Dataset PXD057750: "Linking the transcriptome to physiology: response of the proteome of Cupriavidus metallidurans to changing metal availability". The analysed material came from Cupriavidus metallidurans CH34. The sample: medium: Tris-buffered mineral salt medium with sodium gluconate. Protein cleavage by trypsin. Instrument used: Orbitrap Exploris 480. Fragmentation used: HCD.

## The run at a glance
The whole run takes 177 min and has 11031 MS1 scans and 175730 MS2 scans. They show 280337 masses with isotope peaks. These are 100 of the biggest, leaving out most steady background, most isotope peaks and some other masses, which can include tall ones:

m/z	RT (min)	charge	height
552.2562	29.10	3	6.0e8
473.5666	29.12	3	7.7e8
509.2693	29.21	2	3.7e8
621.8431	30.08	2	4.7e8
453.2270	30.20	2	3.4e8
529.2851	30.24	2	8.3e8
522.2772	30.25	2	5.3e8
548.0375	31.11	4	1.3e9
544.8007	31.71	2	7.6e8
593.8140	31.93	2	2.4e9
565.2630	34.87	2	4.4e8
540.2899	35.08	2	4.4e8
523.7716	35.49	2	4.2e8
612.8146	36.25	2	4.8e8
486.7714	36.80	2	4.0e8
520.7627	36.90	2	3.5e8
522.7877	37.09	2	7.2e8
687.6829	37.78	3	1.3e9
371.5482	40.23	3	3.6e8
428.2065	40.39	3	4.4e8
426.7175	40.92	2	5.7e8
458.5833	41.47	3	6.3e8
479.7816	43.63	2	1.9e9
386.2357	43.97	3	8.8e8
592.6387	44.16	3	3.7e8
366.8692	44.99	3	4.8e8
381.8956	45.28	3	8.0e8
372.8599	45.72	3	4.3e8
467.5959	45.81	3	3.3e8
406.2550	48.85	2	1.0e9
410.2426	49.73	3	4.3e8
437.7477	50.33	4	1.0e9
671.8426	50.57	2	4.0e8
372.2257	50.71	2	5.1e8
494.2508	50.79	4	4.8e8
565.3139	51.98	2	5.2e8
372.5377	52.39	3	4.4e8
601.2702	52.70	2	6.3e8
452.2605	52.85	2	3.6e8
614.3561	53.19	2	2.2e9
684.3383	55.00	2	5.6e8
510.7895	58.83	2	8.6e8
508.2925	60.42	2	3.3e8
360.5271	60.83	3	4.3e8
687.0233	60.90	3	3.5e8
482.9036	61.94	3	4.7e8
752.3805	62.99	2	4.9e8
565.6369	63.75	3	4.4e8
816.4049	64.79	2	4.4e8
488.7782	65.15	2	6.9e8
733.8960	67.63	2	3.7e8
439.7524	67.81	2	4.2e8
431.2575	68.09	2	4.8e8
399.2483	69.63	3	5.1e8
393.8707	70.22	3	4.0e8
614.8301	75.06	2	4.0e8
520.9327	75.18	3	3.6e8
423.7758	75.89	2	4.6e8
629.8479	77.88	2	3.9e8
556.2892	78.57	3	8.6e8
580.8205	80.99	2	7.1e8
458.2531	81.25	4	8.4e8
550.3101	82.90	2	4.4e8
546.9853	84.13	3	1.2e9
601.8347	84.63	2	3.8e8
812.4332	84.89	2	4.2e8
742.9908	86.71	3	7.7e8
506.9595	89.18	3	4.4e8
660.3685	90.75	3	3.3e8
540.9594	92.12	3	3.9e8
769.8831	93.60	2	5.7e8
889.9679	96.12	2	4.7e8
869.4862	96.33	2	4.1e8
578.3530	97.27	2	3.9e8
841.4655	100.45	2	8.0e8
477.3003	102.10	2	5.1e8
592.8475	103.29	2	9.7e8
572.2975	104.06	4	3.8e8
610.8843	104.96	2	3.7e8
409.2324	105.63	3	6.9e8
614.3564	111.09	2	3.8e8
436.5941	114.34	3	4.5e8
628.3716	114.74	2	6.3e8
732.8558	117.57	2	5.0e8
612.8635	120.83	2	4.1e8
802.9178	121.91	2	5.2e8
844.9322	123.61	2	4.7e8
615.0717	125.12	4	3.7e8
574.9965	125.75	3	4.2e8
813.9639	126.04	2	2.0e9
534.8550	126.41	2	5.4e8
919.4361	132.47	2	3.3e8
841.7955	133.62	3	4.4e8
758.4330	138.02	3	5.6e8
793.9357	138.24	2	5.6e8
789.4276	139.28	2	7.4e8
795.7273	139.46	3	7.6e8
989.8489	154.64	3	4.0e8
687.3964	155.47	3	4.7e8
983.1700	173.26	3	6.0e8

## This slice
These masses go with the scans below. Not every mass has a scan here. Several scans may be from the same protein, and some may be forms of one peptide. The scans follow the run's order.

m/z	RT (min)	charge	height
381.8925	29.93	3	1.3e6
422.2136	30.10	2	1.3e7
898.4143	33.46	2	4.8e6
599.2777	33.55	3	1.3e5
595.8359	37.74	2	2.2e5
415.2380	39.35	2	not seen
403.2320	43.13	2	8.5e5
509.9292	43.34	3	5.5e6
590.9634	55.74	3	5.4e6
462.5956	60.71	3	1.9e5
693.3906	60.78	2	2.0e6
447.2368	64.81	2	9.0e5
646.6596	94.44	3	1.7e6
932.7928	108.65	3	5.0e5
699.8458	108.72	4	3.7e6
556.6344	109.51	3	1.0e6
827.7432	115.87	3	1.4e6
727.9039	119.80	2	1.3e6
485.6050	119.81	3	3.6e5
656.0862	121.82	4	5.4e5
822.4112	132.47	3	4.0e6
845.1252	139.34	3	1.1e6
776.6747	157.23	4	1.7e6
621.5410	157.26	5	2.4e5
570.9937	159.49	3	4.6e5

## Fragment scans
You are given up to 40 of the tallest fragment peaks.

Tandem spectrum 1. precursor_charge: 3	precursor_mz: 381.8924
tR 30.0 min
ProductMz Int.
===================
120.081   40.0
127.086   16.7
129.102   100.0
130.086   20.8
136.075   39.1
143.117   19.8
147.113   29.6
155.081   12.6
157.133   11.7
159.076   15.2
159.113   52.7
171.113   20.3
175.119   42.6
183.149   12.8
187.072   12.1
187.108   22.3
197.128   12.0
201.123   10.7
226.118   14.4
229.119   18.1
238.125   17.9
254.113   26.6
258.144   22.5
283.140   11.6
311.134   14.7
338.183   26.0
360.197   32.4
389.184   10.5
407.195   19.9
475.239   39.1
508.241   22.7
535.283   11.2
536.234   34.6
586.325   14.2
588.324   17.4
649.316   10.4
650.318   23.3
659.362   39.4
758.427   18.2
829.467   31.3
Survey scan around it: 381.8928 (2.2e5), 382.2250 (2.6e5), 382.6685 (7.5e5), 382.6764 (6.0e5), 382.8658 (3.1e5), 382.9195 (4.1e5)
Top hit: KSVAVAIHYR
Probability correct: 0.99
Other possibilities: -
Annotation: 175.119 y1 | 338.183 y2 | 475.239 y3 | 238.125 y3^2 | 588.324 y4 | 659.362 y5 | 758.427 y6 | 829.467 y7 | 258.144 int(SVA) | 136.075 imm(Y)

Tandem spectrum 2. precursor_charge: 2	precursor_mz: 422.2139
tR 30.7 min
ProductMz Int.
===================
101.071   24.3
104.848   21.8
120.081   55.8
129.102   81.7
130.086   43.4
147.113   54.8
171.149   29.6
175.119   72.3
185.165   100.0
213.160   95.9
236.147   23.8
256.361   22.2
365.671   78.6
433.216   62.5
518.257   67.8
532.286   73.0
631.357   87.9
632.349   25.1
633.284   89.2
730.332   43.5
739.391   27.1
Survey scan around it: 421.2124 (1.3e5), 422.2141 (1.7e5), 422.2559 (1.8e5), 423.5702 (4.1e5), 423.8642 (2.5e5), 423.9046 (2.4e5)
Top hit: LPDVEDR
Probability correct: 0.90
Other possibilities: -
Annotation: 175.119 y1 | 518.257 y4 | 633.284 y5 | 730.332 y6 | 365.671 y6^2

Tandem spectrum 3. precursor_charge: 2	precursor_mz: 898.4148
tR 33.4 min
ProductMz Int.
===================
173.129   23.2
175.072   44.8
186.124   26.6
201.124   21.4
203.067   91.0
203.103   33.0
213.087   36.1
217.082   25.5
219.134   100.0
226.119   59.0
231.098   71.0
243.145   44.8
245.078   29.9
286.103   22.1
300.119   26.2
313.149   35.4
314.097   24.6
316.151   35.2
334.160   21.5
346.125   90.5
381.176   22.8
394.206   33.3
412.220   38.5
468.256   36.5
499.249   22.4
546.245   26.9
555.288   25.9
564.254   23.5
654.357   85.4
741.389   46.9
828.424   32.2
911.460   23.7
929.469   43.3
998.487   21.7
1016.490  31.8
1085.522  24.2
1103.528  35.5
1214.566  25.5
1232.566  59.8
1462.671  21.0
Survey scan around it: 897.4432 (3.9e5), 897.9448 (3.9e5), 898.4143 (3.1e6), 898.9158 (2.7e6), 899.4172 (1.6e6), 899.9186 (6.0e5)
Top hit: GGKPQSVSSTSSETEDSL
Probability correct: 0.99
Other possibilities: -
Annotation: 219.134 y2 | 334.160 y3 | 564.254 y5 | 243.145 b3 | 468.256 b5 | 555.288 b6 | 654.357 b7 | 741.389 b8 | 828.424 b9 | 929.469 b10 | 1016.490 b11 | 1103.528 b12 | 1232.566 b13 | 1462.671 b15 | 201.124 y2-H2O | 316.151 y3-H2O | 546.245 y5-H2O | 226.119 b3-NH3 | 911.460 b10-H2O | 998.487 b11-H2O | 1085.522 b12-H2O | 1214.566 b13-H2O | 175.072 int(SS) | 186.124 int(GK) | 203.067 int(DS) | 203.103 int(ET-CO) | 213.087 int(ET-H2O) | 217.082 int(SE) | 231.098 int(ET) | 245.078 int(ED) | 313.149 int(PQS) | 346.125 int(TED) | 412.220 int(PQSV) | 499.249 int(PQSVS)

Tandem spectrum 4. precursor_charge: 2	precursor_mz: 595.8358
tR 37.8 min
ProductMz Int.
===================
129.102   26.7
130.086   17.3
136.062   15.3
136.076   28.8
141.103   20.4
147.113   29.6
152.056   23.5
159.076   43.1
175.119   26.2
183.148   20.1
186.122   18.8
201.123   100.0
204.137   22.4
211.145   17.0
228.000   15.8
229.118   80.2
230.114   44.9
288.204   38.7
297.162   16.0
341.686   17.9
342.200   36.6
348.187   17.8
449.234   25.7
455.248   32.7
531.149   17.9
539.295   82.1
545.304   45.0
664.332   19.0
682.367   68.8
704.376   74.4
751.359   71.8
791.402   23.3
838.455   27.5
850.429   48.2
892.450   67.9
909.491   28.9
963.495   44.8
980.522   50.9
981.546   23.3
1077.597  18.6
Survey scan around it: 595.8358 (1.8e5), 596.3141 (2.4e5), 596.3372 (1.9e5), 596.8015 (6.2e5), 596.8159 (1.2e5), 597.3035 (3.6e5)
Top hit: LPAAGVHGAELR
Probability correct: 0.99
Other possibilities: -
Annotation: 175.119 y1 | 288.204 y2 | 545.304 y5 | 682.367 y6 | 341.686 y6^2 | 838.455 y8 | 909.491 y9 | 455.248 y9^2 | 980.522 y10 | 539.295 y11^2 | 211.145 b2 | 963.495 y10-NH3 | 183.148 a2
Probable second peptide in the scan: DLLVSSQTGSGK/2 at m/z 596.31, with 147.113 y1 | 204.137 y2 | 229.118 b2 | 342.200 b3 | 348.187 y4 | 449.234 y5 | 664.332 y7 | 751.359 y8 | 850.429 y9

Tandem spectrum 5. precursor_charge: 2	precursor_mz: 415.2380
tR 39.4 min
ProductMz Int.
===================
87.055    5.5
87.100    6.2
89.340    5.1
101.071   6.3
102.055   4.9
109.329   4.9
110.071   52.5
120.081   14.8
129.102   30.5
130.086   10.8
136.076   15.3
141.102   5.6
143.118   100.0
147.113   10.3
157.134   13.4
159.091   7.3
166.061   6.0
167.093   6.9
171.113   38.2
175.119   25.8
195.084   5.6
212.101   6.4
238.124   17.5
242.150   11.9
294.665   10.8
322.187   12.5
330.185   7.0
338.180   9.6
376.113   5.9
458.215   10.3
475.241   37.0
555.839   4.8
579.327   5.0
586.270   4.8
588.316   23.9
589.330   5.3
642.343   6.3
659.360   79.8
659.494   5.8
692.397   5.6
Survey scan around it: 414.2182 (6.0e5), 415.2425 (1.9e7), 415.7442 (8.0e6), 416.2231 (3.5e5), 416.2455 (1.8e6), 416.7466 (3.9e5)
Compared with scan 1, this peptide measures about 314.19 Da lighter. Recurring here: that scan's y1, y2, y3, y4 and y5.
Top hit: AVAIHYR
Probability correct: 0.98
Other possibilities: -
Annotation: 175.119 y1 | 338.180 y2 | 475.241 y3 | 588.316 y4 | 294.665 y4^2 | 659.360 y5 | 330.185 y5^2 | 171.113 b2 | 242.150 b3 | 458.215 y3-NH3 | 642.343 y5-NH3 | 143.118 a2 | 322.187 int(AIH) | 110.071 imm(H) | 136.076 imm(Y)

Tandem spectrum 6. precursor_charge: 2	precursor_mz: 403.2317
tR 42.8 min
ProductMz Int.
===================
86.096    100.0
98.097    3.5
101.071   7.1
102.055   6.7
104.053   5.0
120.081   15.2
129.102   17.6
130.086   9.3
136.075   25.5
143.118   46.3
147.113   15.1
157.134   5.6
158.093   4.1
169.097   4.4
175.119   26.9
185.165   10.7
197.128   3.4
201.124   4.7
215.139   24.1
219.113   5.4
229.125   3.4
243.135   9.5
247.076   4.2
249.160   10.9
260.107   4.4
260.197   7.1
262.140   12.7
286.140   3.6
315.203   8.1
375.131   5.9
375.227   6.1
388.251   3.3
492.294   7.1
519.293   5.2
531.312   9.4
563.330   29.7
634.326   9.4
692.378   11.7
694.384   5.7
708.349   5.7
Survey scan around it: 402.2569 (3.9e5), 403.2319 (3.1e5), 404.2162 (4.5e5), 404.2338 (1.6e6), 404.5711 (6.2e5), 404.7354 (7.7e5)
Top hit: LEAFVAR
Probability correct: 0.95
Other possibilities: -
Annotation: 175.119 y1 | 492.294 y4 | 563.330 y5 | 692.378 y6 | 243.135 b2 | 158.093 y1-NH3 | 229.125 y2-NH3 | 215.139 a2 | 219.113 int(AF) | 86.096 imm(L/I) | 102.055 imm(E) | 120.081 imm(F)

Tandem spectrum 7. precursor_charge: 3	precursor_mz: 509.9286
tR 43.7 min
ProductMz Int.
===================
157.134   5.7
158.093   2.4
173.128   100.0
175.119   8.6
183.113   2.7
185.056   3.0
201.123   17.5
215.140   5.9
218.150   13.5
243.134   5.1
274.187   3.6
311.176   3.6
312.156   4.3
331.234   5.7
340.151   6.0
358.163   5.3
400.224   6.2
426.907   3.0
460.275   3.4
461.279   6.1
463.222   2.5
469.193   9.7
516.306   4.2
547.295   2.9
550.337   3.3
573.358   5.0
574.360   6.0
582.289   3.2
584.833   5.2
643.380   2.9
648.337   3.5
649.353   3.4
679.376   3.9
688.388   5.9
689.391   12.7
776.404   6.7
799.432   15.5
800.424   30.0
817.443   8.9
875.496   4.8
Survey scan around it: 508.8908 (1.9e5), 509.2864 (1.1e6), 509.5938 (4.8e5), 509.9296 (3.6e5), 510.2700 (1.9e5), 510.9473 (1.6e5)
Top hit: DDQHRPVEYLVR as its M+1 isotope
Probability correct: 0.90
Other possibilities: -
Annotation: 175.119 y1 | 274.187 y2 | 550.337 y4 | 679.376 y5 | 875.496 y7 | 516.306 y8^2 | 584.833 y9^2 | 158.093 y1-NH3

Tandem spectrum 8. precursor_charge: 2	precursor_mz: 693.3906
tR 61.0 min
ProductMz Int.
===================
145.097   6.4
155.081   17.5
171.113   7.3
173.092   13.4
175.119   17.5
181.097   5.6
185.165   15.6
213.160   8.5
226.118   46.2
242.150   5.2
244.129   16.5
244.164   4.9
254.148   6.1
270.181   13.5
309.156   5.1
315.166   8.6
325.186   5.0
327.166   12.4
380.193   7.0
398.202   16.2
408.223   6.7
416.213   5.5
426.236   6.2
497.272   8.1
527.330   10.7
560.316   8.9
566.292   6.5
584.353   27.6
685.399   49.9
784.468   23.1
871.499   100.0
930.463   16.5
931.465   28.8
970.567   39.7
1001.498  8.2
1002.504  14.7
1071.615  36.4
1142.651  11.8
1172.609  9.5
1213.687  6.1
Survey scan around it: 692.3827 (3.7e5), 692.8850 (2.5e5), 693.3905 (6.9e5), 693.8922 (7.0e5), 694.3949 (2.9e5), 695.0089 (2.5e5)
Top hit: ATAATVSVTGPAALR
Probability correct: 0.99
Other possibilities: -
Annotation: 175.119 y1 | 527.330 y5 | 584.353 y6 | 685.399 y7 | 784.468 y8 | 871.499 y9 | 970.567 y10 | 1071.615 y11 | 1142.651 y12 | 1213.687 y13 | 173.092 b2 | 244.129 b3 | 315.166 b4 | 416.213 b5 | 155.081 b2-H2O | 226.118 b3-H2O | 398.202 b5-H2O | 497.272 b6-H2O | 145.097 a2 | 327.166 int(TGPA)
Probable second peptide in the scan: VIGIAPTGDGTAGVR/2 at m/z 692.38, with 213.160 b2 | 270.181 b3 | 560.316 y6 | 930.463 y10 | 1001.498 y11

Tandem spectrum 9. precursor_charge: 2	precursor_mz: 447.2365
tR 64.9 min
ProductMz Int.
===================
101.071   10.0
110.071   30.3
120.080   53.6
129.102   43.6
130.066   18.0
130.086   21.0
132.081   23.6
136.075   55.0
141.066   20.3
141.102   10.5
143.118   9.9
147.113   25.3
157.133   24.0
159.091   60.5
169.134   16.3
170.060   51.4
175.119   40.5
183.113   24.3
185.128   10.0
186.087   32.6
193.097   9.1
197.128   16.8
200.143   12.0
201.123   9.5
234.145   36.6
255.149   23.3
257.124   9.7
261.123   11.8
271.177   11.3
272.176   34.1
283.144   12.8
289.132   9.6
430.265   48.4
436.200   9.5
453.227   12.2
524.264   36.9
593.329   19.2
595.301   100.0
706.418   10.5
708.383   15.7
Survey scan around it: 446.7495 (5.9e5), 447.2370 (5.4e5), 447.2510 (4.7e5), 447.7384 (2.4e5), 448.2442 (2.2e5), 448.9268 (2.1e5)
Top hit: GGAIAAFMR
Probability correct: 0.99
Other possibilities: -
Annotation: 175.119 y1 | 453.227 y3 | 524.264 y4 | 595.301 y5 | 708.383 y6 | 186.087 b3 | 289.132 y2-NH3 | 436.200 y3-NH3 | 120.080 imm(F)

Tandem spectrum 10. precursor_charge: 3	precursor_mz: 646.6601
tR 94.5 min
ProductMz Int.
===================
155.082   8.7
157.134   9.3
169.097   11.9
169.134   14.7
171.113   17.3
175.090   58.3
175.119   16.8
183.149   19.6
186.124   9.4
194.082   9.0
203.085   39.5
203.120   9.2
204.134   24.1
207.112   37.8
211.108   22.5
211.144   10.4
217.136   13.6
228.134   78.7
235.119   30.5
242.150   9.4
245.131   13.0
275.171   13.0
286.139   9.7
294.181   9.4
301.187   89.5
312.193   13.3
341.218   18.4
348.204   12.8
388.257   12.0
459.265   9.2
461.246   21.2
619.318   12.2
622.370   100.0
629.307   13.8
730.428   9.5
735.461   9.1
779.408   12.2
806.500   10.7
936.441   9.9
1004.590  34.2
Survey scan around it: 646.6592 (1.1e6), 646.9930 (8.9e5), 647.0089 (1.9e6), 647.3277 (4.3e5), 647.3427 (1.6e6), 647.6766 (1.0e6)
Top hit: AMVADTLHDVDGLEGLPGK
Probability correct: 0.60
Other possibilities: -
Annotation: 204.134 y2 | 301.187 y3 | 203.085 b2 | 186.124 y2-H2O | 348.204 y7-H2O^2 | 936.441 b9-H2O | 175.090 a2 | 286.139 int(VAD)
Probable second peptide in the scan: VQLMFDNSPTAIPHIQK/3 at m/z 647.01, with 228.134 b2 | 275.171 y2 | 341.218 b3 | 388.257 y3 | 622.370 y5 | 1004.590 y9

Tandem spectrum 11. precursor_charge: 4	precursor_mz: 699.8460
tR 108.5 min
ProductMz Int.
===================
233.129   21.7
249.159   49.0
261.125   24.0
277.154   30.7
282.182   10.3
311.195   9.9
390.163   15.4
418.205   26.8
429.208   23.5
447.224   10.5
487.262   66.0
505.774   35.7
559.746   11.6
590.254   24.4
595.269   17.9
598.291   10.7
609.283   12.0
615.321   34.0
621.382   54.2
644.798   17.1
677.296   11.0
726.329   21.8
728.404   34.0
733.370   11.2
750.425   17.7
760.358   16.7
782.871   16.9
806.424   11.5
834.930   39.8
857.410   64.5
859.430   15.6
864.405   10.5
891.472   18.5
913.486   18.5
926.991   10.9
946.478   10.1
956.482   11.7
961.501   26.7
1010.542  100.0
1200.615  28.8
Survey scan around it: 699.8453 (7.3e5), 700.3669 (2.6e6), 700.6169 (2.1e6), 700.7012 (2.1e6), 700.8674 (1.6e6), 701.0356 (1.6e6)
Top hit: LYVASLDNHLDDHAYIVPGLGDAGDR
Probability correct: 0.90
Other possibilities: -
Annotation: 418.205 y4 | 590.254 y6 | 760.358 y8 | 857.410 y9 | 429.208 y9^2 | 956.482 y10 | 277.154 b2 | 782.871 b14^2 | 864.405 b15^2 | 249.159 a2
Probable second peptide in the scan: VSLM[+15.9949]LEETGLPYEPHLVR/3 at m/z 700.37, with 447.224 b4 | 621.382 y5 | 750.425 y6 | 913.486 y7 | 1010.542 y8

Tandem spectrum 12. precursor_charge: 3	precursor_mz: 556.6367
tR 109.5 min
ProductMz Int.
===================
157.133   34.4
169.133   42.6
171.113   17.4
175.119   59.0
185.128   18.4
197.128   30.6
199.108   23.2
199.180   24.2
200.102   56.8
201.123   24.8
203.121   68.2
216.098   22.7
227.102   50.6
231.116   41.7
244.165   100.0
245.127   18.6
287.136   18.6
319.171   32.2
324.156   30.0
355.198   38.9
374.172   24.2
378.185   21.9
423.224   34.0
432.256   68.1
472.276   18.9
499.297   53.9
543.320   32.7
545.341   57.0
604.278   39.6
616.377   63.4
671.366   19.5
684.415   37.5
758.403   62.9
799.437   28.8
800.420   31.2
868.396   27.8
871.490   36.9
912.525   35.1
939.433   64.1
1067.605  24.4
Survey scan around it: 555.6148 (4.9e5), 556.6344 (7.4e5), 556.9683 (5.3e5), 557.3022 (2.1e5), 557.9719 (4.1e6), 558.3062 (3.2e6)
Top hit: ALHTC[+57.0215]LDGALAIISGR
Probability correct: 0.99
Other possibilities: -
Annotation: 175.119 y1 | 319.171 y3 | 432.256 y4 | 545.341 y5 | 616.377 y6 | 543.320 y11^2 | 185.128 b2 | 868.396 b8 | 939.433 b9 | 157.133 a2

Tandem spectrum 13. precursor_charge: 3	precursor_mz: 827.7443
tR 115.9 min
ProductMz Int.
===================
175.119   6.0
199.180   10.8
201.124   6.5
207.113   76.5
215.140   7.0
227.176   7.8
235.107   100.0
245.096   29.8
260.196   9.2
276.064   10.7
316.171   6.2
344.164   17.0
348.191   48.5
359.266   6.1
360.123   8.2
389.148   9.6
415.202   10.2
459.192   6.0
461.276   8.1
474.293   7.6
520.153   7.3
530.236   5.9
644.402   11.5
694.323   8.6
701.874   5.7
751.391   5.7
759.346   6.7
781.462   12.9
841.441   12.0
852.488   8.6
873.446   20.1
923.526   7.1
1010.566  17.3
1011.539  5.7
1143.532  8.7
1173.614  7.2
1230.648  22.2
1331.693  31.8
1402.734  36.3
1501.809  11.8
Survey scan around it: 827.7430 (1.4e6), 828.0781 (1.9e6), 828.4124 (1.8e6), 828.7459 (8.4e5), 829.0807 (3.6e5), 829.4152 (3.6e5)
Top hit: SFILC[+57.0215]DPM[+15.9949]VATGYSAAHAVDVLK
Probability correct: 0.99
Other possibilities: -
Annotation: 260.196 y2 | 359.266 y3 | 474.293 y4 | 644.402 y6 | 781.462 y7 | 852.488 y8 | 923.526 y9 | 1010.566 y10 | 1173.614 y11 | 1230.648 y12 | 1331.693 y13 | 1402.734 y14 | 701.874 y14^2 | 1501.809 y15 | 751.391 y15^2 | 873.446 y17^2 | 235.107 b2 | 348.191 b3 | 461.276 b4 | 207.113 a2 | 199.180 int(IL-CO) | 227.176 int(IL) | 245.096 int(PM[+15.9949]) | 276.064 int(C[+57.0215]D) | 344.164 int(PM[+15.9949]V) | 360.123 int(DPM[+15.9949]) | 389.148 int(LC[+57.0215]D) | 415.202 int(PM[+15.9949]VA) | 459.192 int(DPM[+15.9949]V) | 520.153 int(C[+57.0215]DPM[+15.9949])

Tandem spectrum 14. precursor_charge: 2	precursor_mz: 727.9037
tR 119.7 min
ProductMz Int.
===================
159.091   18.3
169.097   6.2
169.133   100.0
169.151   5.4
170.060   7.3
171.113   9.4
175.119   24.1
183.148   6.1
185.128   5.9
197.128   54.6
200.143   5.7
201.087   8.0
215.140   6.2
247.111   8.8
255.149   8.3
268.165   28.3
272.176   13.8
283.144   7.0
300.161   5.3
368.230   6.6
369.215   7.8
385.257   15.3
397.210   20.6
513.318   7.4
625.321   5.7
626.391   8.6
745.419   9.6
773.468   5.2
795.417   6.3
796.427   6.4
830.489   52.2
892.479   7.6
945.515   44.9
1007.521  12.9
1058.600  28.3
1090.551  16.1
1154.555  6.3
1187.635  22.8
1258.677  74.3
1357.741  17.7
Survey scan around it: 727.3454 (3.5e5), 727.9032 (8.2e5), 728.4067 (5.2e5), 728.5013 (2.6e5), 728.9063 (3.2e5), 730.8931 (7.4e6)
Top hit: PVAELDGFLQPLR
Probability correct: 0.99
Other possibilities: -
Annotation: 175.119 y1 | 385.257 y3 | 513.318 y4 | 626.391 y5 | 773.468 y6 | 830.489 y7 | 945.515 y8 | 1058.600 y9 | 1187.635 y10 | 1258.677 y11 | 1357.741 y12 | 197.128 b2 | 268.165 b3 | 397.210 b4 | 625.321 b6 | 368.230 y3-NH3 | 169.133 a2 | 369.215 a4 | 171.113 int(VA) | 201.087 int(AE)

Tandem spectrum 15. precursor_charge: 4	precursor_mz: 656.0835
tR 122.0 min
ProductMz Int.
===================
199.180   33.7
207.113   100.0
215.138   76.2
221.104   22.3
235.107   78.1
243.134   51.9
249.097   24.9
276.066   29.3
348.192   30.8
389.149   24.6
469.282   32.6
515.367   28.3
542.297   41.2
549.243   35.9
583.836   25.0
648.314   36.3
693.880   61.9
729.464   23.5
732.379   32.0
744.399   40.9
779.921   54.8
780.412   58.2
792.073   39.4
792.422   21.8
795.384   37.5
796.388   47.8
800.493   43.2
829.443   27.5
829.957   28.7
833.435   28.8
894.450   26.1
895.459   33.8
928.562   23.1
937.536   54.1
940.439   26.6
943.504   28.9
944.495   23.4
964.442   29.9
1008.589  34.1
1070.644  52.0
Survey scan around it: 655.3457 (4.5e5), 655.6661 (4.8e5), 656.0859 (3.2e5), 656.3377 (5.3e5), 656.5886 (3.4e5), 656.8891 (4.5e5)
Against scan 13, this peptide measures about 140.09 Da heavier. Recurring here: scan 13's b2 and b3. Shifted by that mass, divided by the ion's charge: that scan's y17^2 to 943.504 (y18^2 here).
Top hit: SFILC[+57.0215]DPMVATGYSAAHAVDVLKR
Probability correct: 0.99
Other possibilities: -
Annotation: 515.367 y4 | 729.464 y6 | 800.493 y7 | 469.282 y8^2 | 1008.589 y9 | 583.836 y11^2 | 693.880 y13^2 | 744.399 y14^2 | 779.921 y15^2 | 829.443 y16^2 | 943.504 y18^2 | 235.107 b2 | 348.192 b3 | 964.442 b8 | 207.113 a2 | 276.066 int(C[+57.0215]D) | 389.149 int(LC[+57.0215]D)

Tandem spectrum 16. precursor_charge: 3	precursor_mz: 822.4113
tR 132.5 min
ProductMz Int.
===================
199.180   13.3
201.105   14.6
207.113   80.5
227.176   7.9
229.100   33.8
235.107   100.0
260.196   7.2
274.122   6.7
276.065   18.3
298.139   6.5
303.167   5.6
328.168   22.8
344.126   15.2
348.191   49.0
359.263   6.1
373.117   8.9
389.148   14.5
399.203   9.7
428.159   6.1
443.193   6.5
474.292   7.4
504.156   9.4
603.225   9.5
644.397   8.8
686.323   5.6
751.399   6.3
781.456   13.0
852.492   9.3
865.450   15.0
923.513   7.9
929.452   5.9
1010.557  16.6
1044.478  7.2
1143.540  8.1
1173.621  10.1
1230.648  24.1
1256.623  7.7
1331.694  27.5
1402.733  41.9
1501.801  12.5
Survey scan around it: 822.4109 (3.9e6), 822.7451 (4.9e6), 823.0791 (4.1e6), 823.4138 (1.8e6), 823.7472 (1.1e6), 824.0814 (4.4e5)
Compared with scan 13, the neutral mass is about 16.00 Da lighter. The peaks in common include scan 13's y8, y10, y11, y12, y13, y14, y15 and y15^2. Moved by the same mass, divided by the ion's charge: scan 13's y17^2 to 865.450.
Top hit: SFILC[+57.0215]DPMVATGYSAAHAVDVLK
Probability correct: 0.99
Other possibilities: -
Annotation: 260.196 y2 | 359.263 y3 | 474.292 y4 | 644.397 y6 | 781.456 y7 | 852.492 y8 | 1010.557 y10 | 1173.621 y11 | 1230.648 y12 | 1331.694 y13 | 1402.733 y14 | 1501.801 y15 | 751.399 y15^2 | 865.450 y17^2 | 235.107 b2 | 348.191 b3 | 207.113 a2 | 199.180 int(IL-CO) | 201.105 int(PM-CO) | 227.176 int(IL) | 229.100 int(PM) | 274.122 int(LC[+57.0215]) | 276.065 int(C[+57.0215]D) | 328.168 int(PMV) | 344.126 int(DPM) | 373.117 int(C[+57.0215]DP) | 389.148 int(LC[+57.0215]D) | 399.203 int(PMVA) | 443.193 int(DPMV) | 504.156 int(C[+57.0215]DPM)

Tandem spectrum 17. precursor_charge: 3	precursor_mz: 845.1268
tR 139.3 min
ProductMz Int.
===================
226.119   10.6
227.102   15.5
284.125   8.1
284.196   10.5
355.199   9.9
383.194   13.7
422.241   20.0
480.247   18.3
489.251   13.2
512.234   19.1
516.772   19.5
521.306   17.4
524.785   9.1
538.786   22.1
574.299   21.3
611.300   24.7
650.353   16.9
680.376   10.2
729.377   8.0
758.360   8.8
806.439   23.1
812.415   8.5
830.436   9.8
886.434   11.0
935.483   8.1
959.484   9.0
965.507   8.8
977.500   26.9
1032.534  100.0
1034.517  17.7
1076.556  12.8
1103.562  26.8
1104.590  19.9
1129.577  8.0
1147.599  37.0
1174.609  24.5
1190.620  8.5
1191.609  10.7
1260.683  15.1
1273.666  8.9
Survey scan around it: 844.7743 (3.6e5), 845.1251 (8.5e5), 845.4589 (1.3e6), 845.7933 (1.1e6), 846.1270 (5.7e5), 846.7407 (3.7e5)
Top hit: GVKDESITFVALVAAPEGVEVFQK
Probability correct: 0.99
Other possibilities: -
Annotation: 422.241 y3 | 521.306 y4 | 650.353 y5 | 806.439 y7 | 935.483 y8 | 1032.534 y9 | 516.772 y9^2 | 1103.562 y10 | 1174.609 y11 | 1273.666 y12 | 729.377 b7 | 830.436 b8 | 977.500 b9 | 489.251 b9^2 | 1076.556 b10 | 538.786 b10^2 | 1147.599 b11 | 574.299 b11^2 | 1260.683 b12 | 680.376 b13^2 | 383.194 b4-NH3 | 512.234 b5-NH3 | 812.415 b8-H2O | 959.484 b9-H2O | 480.247 b9-H2O^2 | 1129.577 b11-H2O | 227.102 int(PE) | 284.125 int(PEG) | 284.196 int(VAL) | 611.300 int(PEGVEV)

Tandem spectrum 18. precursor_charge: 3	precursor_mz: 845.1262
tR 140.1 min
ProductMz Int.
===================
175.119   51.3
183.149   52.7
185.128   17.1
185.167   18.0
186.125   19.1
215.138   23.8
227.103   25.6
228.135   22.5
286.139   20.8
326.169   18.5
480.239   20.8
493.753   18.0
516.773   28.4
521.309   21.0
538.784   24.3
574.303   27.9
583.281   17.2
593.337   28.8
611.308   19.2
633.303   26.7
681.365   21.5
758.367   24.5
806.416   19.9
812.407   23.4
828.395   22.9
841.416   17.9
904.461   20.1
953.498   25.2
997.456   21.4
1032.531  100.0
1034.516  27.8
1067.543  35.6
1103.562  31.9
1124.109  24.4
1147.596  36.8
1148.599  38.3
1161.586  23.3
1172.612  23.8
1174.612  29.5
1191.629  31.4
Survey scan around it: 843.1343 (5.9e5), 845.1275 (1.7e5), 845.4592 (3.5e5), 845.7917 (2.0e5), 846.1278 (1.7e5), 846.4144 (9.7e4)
Same precursor as scan 17. The peaks in common include that scan's b10^2, b11, b11^2, y4, y9, y9^2, y10 and y11.
Top hit: GVKDESITFVALVAAPEGVEVFQK
Probability correct: 0.90
Other possibilities: -
Annotation: 521.309 y4 | 1032.531 y9 | 516.773 y9^2 | 1103.562 y10 | 1174.612 y11 | 538.784 b10^2 | 1147.596 b11 | 574.303 b11^2 | 812.407 b8-H2O | 480.239 b9-H2O^2 | 286.139 int(EGV) | 1148.599 b11 M+1

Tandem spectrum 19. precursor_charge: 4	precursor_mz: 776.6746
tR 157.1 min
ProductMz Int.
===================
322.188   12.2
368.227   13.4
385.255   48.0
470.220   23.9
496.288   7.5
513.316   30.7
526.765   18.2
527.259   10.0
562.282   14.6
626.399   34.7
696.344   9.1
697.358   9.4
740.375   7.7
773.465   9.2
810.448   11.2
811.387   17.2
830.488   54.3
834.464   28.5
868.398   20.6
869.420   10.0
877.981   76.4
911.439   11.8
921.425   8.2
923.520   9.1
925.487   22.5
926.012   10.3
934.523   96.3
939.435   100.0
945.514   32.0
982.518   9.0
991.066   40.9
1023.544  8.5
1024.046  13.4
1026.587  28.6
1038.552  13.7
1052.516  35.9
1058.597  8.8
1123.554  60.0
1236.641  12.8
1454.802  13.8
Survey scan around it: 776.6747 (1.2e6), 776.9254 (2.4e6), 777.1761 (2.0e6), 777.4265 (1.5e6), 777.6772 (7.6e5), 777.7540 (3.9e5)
Compared with scan 14, this peptide measures about 1648.88 Da heavier. The peaks in common include scan 14's y3, y4, y5, y6, y7, y8 and y9.
Top hit: ALHTC[+57.0215]LDGALAIISGRPVAELDGFLQPLR
Probability correct: 0.99
Other possibilities: -
Annotation: 385.255 y3 | 513.316 y4 | 626.399 y5 | 773.465 y6 | 830.488 y7 | 945.514 y8 | 1058.597 y9 | 1454.802 y13 | 834.464 y15^2 | 877.981 y16^2 | 934.523 y17^2 | 991.066 y18^2 | 1026.587 y19^2 | 322.188 b3 | 696.344 b6 | 868.398 b8 | 939.435 b9 | 470.220 b9^2 | 1052.516 b10 | 526.765 b10^2 | 1123.554 b11 | 562.282 b11^2 | 1236.641 b12 | 1023.544 b20^2 | 368.227 y3-NH3 | 496.288 y4-NH3 | 926.012 y17-NH3^2 | 921.425 b9-H2O | 911.439 a9 | 1024.046 b20^2 M+1

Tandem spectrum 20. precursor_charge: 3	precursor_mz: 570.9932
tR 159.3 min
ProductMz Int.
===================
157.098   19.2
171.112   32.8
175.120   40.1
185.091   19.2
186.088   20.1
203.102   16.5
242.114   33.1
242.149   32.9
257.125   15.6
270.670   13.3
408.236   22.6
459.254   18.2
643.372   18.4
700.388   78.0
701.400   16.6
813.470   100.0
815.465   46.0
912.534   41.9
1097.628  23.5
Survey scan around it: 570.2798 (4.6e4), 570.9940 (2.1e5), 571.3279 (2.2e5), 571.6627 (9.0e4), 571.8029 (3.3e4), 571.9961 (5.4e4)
Top hit: TTGLAVANAVLGALFHR
Probability correct: 0.99
Other possibilities: -
Annotation: 175.120 y1 | 459.254 y3 | 643.372 y5 | 700.388 y6 | 813.470 y7 | 912.534 y8 | 1097.628 y10 | 203.102 b2 | 185.091 b2-H2O | 242.114 b3-H2O | 171.112 int(GL) | 186.088 int(AN) | 242.149 int(GLA) | 257.125 int(ANA)

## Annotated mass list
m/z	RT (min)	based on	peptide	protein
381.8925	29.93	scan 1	KSVAVAIHYR	otsB
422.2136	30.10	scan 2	LPDVEDR	upp
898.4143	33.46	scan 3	GGKPQSVSSTSSETEDSL	otsB
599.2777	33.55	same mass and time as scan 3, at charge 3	GGKPQSVSSTSSETEDSL	otsB
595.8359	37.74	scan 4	LPAAGVHGAELR	otsB
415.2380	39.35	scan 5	AVAIHYR	otsB
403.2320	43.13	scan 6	LEAFVAR	otsB
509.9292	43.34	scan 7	DDQHRPVEYLVR as its M+1 isotope	upp
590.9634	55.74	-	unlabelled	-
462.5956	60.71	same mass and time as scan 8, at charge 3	ATAATVSVTGPAALR	otsB
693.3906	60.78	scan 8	ATAATVSVTGPAALR	otsB
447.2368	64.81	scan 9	GGAIAAFMR	otsB
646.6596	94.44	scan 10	AMVADTLHDVDGLEGLPGK (uncertain)	otsB, if the peptide is right
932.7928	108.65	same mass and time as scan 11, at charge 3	LYVASLDNHLDDHAYIVPGLGDAGDR	upp
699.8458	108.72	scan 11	LYVASLDNHLDDHAYIVPGLGDAGDR	upp
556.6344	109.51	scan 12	ALHTC[+57.0215]LDGALAIISGR	otsB
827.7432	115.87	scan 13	SFILC[+57.0215]DPM[+15.9949]VATGYSAAHAVDVLK	upp
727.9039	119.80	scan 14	PVAELDGFLQPLR	otsB
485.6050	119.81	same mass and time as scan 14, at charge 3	PVAELDGFLQPLR	otsB
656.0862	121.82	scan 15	SFILC[+57.0215]DPMVATGYSAAHAVDVLKR	upp
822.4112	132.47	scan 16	SFILC[+57.0215]DPMVATGYSAAHAVDVLK	upp
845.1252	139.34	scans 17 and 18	GVKDESITFVALVAAPEGVEVFQK	upp
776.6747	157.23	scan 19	ALHTC[+57.0215]LDGALAIISGRPVAELDGFLQPLR	otsB
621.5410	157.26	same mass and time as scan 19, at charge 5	ALHTC[+57.0215]LDGALAIISGRPVAELDGFLQPLR	otsB
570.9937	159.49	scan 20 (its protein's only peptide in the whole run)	TTGLAVANAVLGALFHR	CoA-transferase (Q1LCA5) (rests on one peptide)

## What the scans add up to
- Scans 1, 3, 4, 5, 6, 8, 9, 12, 14 and 19: 10 peptides of Trehalose 6-phosphate phosphatase (otsB, Q1LRI5). These scans cover residues 49-89, 110-116, 125-134, 176-184, 223-237 and 255-272 of its 272 residues. Scan 10 may belong here too.
- Scans 2, 7, 11, 13, 15, 16, 17 and 18: 6 peptides of Uracil phosphoribosyltransferase (upp, Q1LQA2). These scans cover residues 111-153, 155-178 and 185-210 of its 216 residues.